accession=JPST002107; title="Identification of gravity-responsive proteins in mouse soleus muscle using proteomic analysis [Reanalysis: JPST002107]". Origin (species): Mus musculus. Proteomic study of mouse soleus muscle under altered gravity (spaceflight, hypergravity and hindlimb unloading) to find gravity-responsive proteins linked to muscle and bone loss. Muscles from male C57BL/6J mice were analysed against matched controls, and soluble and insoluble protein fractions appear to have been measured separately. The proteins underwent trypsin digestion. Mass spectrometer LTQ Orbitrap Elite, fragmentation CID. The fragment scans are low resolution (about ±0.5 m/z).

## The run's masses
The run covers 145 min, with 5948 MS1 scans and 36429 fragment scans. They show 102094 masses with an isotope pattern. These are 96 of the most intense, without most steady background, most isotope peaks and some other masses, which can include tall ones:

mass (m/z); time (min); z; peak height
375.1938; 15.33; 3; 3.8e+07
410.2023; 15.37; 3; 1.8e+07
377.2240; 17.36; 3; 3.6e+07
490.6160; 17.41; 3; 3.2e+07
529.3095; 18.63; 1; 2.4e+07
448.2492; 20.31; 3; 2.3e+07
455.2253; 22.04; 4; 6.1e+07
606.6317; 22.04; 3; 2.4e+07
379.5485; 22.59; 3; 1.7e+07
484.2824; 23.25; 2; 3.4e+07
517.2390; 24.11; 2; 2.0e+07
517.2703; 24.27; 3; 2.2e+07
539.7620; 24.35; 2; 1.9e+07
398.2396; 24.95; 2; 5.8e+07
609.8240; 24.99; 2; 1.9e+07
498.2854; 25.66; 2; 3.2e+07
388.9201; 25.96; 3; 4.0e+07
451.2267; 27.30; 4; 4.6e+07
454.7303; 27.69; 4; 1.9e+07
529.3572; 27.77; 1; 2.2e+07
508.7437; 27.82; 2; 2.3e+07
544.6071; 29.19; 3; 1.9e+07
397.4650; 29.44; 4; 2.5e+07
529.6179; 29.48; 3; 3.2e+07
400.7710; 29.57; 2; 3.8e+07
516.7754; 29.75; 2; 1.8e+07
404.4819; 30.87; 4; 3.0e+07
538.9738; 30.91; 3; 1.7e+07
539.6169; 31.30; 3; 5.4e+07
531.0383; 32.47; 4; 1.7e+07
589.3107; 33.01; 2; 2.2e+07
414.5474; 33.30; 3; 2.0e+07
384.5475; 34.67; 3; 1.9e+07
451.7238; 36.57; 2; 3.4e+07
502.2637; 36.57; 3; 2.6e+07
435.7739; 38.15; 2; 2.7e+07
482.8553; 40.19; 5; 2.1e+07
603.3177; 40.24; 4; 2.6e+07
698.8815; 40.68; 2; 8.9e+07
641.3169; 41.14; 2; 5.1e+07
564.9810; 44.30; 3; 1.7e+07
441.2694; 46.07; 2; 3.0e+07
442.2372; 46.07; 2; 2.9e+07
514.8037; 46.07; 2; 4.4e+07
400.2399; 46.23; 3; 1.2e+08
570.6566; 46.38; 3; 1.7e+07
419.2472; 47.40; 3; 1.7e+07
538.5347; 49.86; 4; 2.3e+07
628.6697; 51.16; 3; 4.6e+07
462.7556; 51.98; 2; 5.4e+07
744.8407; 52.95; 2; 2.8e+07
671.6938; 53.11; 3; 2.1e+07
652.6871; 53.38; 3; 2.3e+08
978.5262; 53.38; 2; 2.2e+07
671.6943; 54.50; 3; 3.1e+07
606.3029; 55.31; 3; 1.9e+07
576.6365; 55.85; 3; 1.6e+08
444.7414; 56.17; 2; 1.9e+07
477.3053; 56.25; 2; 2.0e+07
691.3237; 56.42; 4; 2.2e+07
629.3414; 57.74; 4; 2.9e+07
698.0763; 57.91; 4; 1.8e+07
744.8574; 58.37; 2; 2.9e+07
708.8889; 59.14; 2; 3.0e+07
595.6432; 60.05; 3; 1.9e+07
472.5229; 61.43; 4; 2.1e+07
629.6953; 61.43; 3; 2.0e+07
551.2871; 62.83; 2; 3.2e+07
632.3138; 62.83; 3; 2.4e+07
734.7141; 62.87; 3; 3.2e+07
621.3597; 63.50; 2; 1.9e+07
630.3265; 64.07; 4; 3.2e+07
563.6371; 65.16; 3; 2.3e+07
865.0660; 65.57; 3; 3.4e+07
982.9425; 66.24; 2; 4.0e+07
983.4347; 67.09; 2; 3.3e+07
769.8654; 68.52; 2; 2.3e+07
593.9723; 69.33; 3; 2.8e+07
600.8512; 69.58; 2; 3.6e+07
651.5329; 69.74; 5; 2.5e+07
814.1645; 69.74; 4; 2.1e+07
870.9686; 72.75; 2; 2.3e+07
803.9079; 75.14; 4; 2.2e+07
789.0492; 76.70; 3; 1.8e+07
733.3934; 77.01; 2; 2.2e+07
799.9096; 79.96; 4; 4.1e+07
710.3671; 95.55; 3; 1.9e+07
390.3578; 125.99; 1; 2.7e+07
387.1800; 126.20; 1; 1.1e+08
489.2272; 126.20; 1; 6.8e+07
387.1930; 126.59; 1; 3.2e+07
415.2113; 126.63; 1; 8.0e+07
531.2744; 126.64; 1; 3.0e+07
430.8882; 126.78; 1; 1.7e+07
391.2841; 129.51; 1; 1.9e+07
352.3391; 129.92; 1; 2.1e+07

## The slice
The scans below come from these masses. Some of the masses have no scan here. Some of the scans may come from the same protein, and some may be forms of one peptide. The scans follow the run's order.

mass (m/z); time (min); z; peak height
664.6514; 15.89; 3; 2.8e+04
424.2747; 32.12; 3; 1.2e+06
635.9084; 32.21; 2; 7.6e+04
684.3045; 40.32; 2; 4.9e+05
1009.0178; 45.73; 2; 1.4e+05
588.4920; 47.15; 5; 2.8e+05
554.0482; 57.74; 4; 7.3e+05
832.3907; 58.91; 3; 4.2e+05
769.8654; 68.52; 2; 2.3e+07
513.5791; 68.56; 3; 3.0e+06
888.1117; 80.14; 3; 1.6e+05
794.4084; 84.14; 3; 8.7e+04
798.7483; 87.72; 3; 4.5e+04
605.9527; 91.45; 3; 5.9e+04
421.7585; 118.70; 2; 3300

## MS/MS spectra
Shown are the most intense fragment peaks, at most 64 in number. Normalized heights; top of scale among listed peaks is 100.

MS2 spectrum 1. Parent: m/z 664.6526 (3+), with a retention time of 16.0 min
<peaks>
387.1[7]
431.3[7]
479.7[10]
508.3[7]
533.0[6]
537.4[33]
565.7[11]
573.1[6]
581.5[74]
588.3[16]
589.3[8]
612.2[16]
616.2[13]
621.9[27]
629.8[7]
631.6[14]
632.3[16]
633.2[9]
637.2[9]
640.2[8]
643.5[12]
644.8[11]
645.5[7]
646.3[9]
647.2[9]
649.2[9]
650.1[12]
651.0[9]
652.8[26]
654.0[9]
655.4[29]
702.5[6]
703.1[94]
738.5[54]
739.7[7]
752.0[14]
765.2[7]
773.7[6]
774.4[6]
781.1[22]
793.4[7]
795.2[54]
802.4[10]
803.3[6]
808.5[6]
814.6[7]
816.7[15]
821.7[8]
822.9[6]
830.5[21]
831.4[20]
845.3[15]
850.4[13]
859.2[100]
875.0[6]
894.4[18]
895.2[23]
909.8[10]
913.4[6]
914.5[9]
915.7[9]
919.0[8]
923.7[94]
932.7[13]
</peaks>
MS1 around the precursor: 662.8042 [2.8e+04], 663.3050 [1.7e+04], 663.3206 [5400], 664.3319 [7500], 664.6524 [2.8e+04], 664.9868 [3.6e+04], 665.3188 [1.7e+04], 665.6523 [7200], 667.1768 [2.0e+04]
ID: SRSSSRAEANDQDAIQEK
Confidence: secure, 99%
Source protein: Myotilin (Myot, Q9JIF9)
Fragment matches:
* 588.3 = y5
* 875.0 = y16^2
* 431.3 = b8^2
* 581.5 = b11^2
* 738.5 = b14^2
* 795.2 = b15^2
* 859.2 = b16^2
* 923.7 = b17^2
* 387.1 = y3-17
* 703.1 = b13^2 or y6
* 914.5 = b17-18^2 or b9-18
* 589.3 = y5 iso1

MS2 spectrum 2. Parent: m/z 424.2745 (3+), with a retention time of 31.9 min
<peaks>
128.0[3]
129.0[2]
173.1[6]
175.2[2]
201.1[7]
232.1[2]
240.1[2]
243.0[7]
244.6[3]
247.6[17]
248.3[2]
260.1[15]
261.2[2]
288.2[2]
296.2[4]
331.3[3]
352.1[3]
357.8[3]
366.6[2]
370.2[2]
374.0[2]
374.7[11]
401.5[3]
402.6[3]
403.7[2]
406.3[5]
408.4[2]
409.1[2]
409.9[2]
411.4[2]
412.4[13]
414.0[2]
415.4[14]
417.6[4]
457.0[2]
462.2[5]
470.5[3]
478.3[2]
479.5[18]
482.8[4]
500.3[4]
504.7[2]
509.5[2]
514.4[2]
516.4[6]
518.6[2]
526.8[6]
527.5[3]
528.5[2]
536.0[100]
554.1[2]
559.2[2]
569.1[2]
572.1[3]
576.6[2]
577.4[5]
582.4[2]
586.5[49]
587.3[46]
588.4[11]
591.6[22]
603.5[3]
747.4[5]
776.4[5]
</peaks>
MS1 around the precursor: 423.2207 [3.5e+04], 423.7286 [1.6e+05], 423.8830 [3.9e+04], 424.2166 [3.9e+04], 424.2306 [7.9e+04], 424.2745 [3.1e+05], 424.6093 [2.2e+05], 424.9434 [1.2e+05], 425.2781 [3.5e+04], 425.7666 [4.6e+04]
ID: VTLLIKDVNKK
Confidence: secure, 99%
Source protein: Myotilin (Myot, Q9JIF9)
Fragment matches:
* 603.5 = y5
* 479.5 = y8^2
* 536.0 = y9^2
* 586.5 = y10^2
* 201.1 = b2
* 296.2 = b3-18
* 173.1 = a2

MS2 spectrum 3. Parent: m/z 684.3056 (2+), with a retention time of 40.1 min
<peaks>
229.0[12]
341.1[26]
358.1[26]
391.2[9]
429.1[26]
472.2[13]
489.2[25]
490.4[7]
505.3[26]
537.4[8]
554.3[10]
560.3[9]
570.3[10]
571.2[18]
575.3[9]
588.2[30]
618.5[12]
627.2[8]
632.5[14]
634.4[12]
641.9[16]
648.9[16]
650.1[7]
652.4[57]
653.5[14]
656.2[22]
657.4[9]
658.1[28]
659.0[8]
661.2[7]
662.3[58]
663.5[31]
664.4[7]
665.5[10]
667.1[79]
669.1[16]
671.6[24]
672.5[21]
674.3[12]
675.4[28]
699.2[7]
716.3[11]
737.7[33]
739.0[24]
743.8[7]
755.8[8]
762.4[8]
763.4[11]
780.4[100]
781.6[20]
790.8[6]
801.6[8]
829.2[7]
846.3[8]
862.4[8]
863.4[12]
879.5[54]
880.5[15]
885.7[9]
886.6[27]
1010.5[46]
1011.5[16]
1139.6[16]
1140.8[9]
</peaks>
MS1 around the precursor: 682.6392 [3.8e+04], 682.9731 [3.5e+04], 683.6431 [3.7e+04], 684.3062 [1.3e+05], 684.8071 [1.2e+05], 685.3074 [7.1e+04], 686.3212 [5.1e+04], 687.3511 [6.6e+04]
ID: NNEMVQFNTDR
Confidence: secure, 99%
Source protein: Myotilin (Myot, Q9JIF9)
Fragment matches:
* 391.2 = y3
* 505.3 = y4
* 652.4 = y5
* 780.4 = y6
* 879.5 = y7
* 1010.5 = y8
* 1139.6 = y9
* 229.0 = b2
* 358.1 = b3
* 489.2 = b4
* 588.2 = b5
* 716.3 = b6
* 863.4 = b7
* 762.4 = y6-18
* 763.4 = y6-17
* 862.4 = y7-17
* 341.1 = b3-17
* 472.2 = b4-17
* 571.2 = b5-17
* 699.2 = b6-17
* 846.3 = b7-17
* 560.3 = a5
* 570.3 = b5-18 or y9^2
* 675.4 = prec-18^2
* 490.4 = b4 iso1
* 653.5 = y5 iso1
* 781.6 = y6 iso1
* 880.5 = y7 iso1
* 1011.5 = y8 iso1
* 1140.8 = y9 iso1

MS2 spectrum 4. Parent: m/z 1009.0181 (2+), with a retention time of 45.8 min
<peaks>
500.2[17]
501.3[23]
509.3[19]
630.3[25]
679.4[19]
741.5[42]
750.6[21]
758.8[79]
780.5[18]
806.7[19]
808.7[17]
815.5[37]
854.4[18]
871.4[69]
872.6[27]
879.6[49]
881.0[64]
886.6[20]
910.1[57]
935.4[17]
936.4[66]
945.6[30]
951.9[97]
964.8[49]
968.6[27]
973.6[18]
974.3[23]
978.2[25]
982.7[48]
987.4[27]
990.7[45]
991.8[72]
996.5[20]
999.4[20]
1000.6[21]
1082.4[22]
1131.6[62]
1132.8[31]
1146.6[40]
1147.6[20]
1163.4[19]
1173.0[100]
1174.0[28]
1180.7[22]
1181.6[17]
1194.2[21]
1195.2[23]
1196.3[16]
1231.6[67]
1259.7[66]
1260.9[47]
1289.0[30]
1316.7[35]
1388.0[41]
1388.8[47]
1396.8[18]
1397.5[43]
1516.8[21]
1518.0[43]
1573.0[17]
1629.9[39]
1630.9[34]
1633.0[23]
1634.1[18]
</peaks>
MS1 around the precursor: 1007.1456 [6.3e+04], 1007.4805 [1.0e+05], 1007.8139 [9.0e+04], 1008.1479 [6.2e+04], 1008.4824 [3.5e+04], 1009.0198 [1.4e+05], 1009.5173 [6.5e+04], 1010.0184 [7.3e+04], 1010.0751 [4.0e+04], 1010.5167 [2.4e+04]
ID: (cam)-AQKDEEKMEIQEIQLK
Confidence: uncertain, 60%
Alternatives: AQK(cam)DEEKMEIQEIQLK - outside chance, 10%
Same sequence; the site is what is uncertain.
Source protein: Tropomyosin alpha-1 chain (Tpm1, P58771), if the peptide is right
Fragment matches (top candidate):
* 501.3 = y4
* 630.3 = y5
* 871.4 = y7
* 1131.6 = y9
* 1388.8 = y11
* 1518.0 = y12
* 1633.0 = y13
* 881.0 = y14^2
* 500.2 = b4
* 886.6 = b7
* 509.3 = b8^2
* 1146.6 = b9
* 1516.8 = b12
* 1629.9 = b13
* 815.5 = b13^2
* 879.6 = b14^2
* 999.4 = b8-18
* 1259.7 = y10 or b10
* 872.6 = y7 iso1
* 1132.8 = y9 iso1
* 1147.6 = b9 iso1
* 1630.9 = b13 iso1
* 1634.1 = y13 iso1

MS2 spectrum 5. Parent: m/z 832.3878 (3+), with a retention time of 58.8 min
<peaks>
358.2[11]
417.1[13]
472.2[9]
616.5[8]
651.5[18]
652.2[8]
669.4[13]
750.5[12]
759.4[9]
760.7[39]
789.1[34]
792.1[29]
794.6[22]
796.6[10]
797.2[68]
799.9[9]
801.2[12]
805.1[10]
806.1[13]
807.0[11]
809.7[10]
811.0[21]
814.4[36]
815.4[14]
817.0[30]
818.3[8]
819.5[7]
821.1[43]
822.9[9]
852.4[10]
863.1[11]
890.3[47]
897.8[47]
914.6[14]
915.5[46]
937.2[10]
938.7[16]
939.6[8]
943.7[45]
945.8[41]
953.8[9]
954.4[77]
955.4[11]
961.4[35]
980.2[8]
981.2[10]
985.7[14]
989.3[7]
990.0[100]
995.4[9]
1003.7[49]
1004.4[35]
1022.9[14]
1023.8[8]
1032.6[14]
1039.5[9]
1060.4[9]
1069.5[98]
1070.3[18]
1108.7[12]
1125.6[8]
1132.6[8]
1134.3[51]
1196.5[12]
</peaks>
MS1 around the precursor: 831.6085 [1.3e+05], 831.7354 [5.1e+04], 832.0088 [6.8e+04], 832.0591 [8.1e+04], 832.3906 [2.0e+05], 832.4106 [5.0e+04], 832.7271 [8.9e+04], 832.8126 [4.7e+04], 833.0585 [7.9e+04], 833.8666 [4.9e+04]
ID: NNEMVQFN(deam)TDRISLYHDNAGR
Confidence: probable, 95%
Source protein: Myotilin (Myot, Q9JIF9)
Fragment matches:
* 417.1 = y4
* 669.4 = y6
* 1032.6 = y9
* 651.5 = y11^2
* 759.4 = y13^2
* 817.0 = y14^2
* 890.3 = y15^2
* 954.4 = y16^2
* 1003.7 = y17^2
* 1069.5 = y18^2
* 1134.3 = y19^2
* 794.6 = y20^3
* 358.2 = b3
* 1132.6 = b19^2
* 652.2 = y6-17
* 472.2 = b4-17
* 961.4 = b8-17

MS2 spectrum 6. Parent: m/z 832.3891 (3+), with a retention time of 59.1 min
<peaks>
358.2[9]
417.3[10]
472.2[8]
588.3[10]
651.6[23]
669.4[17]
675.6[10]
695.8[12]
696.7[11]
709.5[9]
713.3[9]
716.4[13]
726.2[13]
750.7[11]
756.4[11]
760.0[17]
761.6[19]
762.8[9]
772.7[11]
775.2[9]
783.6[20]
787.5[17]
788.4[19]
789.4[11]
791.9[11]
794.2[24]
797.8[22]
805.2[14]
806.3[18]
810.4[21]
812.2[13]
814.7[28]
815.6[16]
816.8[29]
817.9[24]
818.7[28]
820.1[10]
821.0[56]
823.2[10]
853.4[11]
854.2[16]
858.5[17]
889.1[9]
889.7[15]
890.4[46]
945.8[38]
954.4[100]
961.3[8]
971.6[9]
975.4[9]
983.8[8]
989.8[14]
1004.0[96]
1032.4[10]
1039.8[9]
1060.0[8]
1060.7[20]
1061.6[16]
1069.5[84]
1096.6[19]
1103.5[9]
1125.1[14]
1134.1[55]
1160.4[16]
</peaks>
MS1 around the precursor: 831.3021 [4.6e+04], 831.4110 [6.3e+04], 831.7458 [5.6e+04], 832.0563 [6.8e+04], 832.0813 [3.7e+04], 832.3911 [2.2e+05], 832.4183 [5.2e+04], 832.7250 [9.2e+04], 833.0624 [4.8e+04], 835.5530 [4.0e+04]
ID: NNEMVQFNTDR(cit)ISLYHDNAGR
Confidence: uncertain, 45%
Alternatives: NNEMVQFN(deam)TDRISLYHDNAGR - outside chance, 30%; NNEMVQFNTDRISLYHDN(deam)AGR - outside chance, 5%
Same sequence; the site is what is uncertain.
Source protein: Myotilin (Myot, Q9JIF9), if the peptide is right
Fragment matches (top candidate):
* 417.3 = y4
* 669.4 = y6
* 1032.4 = y9
* 709.5 = y12^2
* 760.0 = y13^2
* 890.4 = y15^2
* 954.4 = y16^2
* 1004.0 = y17^2
* 1069.5 = y18^2
* 1134.1 = y19^2
* 358.2 = b3
* 716.4 = b6
* 472.2 = b4-17

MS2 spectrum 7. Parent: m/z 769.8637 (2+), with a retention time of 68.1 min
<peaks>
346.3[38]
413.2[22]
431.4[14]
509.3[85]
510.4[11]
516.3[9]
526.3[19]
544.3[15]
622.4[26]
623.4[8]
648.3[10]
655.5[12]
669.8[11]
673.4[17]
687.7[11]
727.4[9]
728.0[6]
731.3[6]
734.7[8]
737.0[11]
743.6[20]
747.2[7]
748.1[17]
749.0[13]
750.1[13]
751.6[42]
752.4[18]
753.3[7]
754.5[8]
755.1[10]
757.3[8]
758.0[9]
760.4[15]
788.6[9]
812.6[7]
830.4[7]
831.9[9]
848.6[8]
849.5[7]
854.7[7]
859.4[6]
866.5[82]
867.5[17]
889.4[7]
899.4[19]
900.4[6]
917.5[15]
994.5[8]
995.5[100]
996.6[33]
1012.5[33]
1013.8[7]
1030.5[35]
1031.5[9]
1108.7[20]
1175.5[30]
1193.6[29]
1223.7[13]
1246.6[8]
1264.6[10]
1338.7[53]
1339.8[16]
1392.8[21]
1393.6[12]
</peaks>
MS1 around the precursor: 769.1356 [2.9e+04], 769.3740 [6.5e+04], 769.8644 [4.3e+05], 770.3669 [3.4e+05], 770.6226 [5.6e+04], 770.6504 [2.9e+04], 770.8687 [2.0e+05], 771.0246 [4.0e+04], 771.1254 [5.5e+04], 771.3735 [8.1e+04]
ID: SIDDLEDELYAQK
Confidence: secure, 99%
Source protein: Tropomyosin alpha-1 chain (Tpm1, P58771)
Fragment matches:
* 346.3 = y3
* 509.3 = y4
* 622.4 = y5
* 751.6 = y6
* 866.5 = y7
* 995.5 = y8
* 1108.7 = y9
* 1223.7 = y10
* 1338.7 = y11
* 669.8 = y11^2
* 431.4 = b4
* 544.3 = b5
* 673.4 = b6
* 917.5 = b8
* 1030.5 = b9
* 1193.6 = b10
* 1264.6 = b11
* 1392.8 = b12
* 848.6 = y7-18
* 413.2 = b4-18
* 526.3 = b5-18
* 899.4 = b8-18
* 1012.5 = b9-18
* 1175.5 = b10-18
* 1246.6 = b11-18
* 889.4 = a8
* 510.4 = y4 iso1
* 623.4 = y5 iso1
* 752.4 = y6 iso1
* 867.5 = y7 iso1
* 900.4 = b8-18 iso1
* 996.6 = y8 iso1
* 1031.5 = b9 iso1
* 1339.8 = y11 iso1
* 1393.6 = b12 iso1

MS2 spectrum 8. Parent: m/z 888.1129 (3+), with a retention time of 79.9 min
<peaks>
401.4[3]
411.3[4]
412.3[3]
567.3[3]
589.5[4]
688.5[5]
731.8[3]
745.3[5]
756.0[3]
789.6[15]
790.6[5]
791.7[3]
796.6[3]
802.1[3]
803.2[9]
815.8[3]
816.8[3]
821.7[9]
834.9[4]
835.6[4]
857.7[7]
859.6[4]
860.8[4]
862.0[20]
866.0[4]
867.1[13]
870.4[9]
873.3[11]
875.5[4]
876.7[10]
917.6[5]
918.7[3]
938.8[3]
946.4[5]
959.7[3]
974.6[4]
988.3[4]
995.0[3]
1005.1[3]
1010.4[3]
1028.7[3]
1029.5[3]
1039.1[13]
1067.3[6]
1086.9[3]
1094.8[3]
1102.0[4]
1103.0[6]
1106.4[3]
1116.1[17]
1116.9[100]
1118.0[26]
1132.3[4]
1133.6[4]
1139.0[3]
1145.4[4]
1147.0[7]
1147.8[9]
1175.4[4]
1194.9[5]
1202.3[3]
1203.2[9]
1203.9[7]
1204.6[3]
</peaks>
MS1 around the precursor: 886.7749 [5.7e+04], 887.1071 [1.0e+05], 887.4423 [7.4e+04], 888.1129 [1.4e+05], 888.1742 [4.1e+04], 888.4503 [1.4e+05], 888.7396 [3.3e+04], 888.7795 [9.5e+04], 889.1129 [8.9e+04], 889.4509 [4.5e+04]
ID: (cam)-AELSEGKC(cam)AELEEELKTVTNNLK
Confidence: uncertain, 40%
Alternatives: AE(cam)LSEGKC(cam)AELEEELKTVTNNLK - outside chance, 10%; AELSEGK(cam)C(cam)AELEEELKTVTNNLK - outside chance, 5%
Same sequence; the site is what is uncertain.
Source protein: Tropomyosin alpha-1 chain (Tpm1, P58771), if the peptide is right
Fragment matches (top candidate):
* 589.5 = y5
* 688.5 = y6
* 789.6 = y7
* 917.6 = y8
* 1203.2 = y21^2
* 873.3 = b15^2
* 1202.3 = b21^2
* 821.7 = y14-18^2
* 790.6 = y7 iso1
* 918.7 = y8 iso1

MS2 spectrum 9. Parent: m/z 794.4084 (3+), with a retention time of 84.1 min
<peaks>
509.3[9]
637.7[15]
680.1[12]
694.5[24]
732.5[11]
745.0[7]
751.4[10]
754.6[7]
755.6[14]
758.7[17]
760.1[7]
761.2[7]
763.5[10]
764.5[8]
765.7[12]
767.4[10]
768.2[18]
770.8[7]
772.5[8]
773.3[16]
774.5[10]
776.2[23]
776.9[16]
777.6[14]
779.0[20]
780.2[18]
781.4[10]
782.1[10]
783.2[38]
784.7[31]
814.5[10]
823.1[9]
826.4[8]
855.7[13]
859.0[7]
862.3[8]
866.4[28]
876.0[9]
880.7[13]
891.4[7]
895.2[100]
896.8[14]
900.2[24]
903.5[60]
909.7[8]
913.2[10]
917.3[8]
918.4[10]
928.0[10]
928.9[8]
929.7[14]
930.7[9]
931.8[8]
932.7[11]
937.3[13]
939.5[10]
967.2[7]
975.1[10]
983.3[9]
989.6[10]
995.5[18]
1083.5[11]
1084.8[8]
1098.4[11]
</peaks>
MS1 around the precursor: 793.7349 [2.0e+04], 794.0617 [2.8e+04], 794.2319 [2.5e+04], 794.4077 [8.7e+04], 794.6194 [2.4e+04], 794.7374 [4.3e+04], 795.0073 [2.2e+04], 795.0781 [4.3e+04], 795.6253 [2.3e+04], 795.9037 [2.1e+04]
ID: SVTKLEK(cam)SIDDLEDELYAQK
Confidence: outside chance, 35%
Alternatives: SVTKLEKSIDD(cam)LEDELYAQK - outside chance, 15%; SVTKLEKSID(cam)DLEDELYAQK - outside chance, 10%; (cam)-SVTKLEKSIDDLEDELYAQK - outside chance, 5%
Same sequence; the site is what is uncertain.
Source protein: Tropomyosin alpha-1 chain (Tpm1, P58771), if the peptide is right
Fragment matches (top candidate):
* 509.3 = y4
* 751.4 = y6
* 866.4 = y7
* 995.5 = y8
* 1098.4 = y18^2
* 758.7 = b13^2
* 880.7 = b15^2

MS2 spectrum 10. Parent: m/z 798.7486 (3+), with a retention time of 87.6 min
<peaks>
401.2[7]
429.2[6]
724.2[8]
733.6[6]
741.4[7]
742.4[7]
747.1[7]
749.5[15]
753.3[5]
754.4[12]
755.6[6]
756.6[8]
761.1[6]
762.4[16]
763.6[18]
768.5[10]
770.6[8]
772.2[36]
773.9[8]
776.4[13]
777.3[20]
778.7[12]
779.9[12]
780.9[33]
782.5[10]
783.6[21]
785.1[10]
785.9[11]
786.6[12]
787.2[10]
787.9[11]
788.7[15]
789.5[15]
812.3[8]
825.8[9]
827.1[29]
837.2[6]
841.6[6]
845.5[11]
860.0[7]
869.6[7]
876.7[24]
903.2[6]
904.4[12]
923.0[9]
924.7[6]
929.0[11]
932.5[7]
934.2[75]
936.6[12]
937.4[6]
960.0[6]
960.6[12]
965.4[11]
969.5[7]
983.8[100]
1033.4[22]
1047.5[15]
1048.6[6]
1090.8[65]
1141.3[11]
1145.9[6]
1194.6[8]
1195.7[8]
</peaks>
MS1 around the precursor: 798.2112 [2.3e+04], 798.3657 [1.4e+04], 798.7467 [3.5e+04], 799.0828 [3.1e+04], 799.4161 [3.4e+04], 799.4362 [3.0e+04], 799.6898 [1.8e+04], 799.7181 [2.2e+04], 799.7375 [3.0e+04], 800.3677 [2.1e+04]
ID: LTDVVDVSDEAGLDYLLSKDVK
Confidence: probable, 90%
Source protein: Synemin (Synm, Q70IV5)
Fragment matches:
* 965.4 = y8
* 783.6 = y14^2
* 827.1 = y15^2
* 876.7 = y16^2
* 934.2 = y17^2
* 983.8 = y18^2
* 1033.4 = y19^2
* 1090.8 = y20^2
* 1141.3 = y21^2
* 429.2 = b4
* 787.9 = b15-18^2

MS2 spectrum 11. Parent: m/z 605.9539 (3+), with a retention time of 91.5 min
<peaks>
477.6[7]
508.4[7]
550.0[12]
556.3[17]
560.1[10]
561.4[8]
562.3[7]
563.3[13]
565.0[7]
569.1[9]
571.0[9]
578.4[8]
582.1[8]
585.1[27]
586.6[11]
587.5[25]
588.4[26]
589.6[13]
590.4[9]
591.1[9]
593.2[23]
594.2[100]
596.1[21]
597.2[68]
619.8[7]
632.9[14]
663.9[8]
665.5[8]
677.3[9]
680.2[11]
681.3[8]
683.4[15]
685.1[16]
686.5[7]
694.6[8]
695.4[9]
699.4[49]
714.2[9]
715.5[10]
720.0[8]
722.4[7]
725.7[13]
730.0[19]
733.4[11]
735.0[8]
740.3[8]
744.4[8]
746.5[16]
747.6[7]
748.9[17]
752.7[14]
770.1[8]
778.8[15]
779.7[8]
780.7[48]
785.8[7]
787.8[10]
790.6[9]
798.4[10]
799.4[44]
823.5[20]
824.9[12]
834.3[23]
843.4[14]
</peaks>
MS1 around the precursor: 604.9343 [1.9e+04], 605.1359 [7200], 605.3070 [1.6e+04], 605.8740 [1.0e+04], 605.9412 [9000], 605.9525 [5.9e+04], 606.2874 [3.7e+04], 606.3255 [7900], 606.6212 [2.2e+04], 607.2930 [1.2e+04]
ID: no peptide assigned

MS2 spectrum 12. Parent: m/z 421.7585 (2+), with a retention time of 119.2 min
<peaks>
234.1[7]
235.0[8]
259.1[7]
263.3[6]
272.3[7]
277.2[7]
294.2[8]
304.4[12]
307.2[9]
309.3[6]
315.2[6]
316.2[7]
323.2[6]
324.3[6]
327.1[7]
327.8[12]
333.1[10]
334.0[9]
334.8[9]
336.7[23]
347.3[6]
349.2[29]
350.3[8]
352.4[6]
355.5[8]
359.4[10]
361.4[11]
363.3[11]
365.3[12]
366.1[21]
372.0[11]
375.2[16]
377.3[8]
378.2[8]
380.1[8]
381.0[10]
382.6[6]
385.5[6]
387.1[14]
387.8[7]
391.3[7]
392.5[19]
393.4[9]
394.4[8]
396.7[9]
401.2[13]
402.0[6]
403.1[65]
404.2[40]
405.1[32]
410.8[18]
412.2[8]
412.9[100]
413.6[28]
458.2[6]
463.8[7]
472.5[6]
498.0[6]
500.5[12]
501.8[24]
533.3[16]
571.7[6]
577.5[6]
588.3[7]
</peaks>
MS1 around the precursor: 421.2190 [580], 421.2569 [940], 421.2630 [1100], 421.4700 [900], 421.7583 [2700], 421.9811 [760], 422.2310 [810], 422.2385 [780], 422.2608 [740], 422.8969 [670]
ID: not identified

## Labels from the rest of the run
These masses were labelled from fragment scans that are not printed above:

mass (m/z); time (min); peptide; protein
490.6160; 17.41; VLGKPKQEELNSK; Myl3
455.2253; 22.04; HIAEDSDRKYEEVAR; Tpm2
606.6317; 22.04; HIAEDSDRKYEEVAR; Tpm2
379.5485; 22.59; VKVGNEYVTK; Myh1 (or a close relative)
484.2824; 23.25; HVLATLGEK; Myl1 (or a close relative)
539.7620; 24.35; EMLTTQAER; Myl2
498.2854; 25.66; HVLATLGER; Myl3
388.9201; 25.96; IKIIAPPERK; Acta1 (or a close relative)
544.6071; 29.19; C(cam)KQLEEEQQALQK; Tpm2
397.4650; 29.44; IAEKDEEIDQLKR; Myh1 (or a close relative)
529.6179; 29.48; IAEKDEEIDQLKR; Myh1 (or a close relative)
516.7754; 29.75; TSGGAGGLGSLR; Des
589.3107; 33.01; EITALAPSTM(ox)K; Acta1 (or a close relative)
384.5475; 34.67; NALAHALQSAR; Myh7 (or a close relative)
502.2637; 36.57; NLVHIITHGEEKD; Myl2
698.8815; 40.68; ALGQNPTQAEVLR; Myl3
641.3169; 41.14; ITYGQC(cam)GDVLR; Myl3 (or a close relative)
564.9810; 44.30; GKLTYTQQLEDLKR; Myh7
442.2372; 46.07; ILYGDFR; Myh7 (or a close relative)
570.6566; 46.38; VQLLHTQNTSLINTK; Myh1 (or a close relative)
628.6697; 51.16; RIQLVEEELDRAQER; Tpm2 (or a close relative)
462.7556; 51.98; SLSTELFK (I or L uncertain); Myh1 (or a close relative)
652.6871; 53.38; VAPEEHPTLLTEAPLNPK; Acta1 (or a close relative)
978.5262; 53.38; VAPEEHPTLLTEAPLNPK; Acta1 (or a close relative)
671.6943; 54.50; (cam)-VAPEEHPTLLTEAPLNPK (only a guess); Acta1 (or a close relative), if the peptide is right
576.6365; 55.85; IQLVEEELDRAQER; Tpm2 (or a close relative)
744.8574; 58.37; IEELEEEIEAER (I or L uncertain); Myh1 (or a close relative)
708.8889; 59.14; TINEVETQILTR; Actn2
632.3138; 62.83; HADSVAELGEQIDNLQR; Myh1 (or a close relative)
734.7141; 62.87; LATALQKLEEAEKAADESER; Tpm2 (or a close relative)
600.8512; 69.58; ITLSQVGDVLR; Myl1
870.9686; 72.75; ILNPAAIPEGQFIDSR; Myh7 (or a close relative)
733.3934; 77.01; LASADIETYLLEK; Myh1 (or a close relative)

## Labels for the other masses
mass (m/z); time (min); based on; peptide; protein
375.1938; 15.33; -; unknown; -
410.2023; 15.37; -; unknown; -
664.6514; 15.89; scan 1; SRSSSRAEANDQDAIQEK; Myot
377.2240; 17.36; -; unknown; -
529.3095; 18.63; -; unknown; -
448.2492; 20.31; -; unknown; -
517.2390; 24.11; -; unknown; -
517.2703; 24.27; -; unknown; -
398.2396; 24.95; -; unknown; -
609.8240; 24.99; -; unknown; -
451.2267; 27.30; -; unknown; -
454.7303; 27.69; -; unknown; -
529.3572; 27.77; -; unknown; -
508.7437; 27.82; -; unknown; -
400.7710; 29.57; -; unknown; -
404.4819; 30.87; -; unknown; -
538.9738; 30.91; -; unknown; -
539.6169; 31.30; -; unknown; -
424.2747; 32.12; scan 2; VTLLIKDVNKK; Myot
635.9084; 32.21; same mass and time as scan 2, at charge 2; VTLLIKDVNKK; Myot
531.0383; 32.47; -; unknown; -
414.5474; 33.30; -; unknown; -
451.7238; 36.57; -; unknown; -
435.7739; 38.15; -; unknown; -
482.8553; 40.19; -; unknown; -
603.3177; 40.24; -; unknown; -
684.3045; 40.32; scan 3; NNEMVQFNTDR; Myot
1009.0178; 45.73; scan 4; (cam)-AQKDEEKMEIQEIQLK (uncertain); Tpm1, if the peptide is right
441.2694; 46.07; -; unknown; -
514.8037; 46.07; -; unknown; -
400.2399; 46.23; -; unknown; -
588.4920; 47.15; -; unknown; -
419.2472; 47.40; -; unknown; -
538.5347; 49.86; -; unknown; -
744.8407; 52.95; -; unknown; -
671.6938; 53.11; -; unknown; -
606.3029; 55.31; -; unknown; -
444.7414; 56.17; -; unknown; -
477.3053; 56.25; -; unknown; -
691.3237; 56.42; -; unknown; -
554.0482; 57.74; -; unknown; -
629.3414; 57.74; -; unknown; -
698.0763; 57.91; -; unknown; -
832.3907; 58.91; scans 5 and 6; NNEMVQFN(deam)TDRISLYHDNAGR; Myot
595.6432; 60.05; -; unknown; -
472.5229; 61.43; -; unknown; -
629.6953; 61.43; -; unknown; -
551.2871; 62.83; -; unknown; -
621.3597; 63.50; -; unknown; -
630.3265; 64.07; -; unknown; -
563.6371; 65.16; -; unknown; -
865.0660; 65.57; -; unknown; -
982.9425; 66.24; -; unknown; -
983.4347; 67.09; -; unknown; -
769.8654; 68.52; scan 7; SIDDLEDELYAQK; Tpm1
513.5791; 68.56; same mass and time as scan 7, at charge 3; SIDDLEDELYAQK; Tpm1
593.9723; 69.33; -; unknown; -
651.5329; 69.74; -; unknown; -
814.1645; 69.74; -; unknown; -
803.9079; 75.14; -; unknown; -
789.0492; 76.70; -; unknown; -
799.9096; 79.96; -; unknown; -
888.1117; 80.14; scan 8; (cam)-AELSEGKC(cam)AELEEELKTVTNNLK (only a guess); Tpm1, if the peptide is right
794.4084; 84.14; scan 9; SVTKLEK(cam)SIDDLEDELYAQK (only a guess); Tpm1, if the peptide is right
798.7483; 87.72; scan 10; LTDVVDVSDEAGLDYLLSKDVK; Synm
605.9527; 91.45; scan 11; unknown; -
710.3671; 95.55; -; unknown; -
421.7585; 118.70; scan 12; unknown; -
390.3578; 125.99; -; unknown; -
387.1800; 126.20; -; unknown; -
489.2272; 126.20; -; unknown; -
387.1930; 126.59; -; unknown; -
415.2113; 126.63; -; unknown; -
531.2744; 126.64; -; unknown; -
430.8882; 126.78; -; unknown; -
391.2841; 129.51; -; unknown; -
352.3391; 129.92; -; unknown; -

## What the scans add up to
- Scans 1, 2, 3 and 5: 4 peptides of Myotilin (Myot, Q9JIF9). These scans cover residues 227-244 and 383-414 of its 496 residues. Scan 6 may belong here too.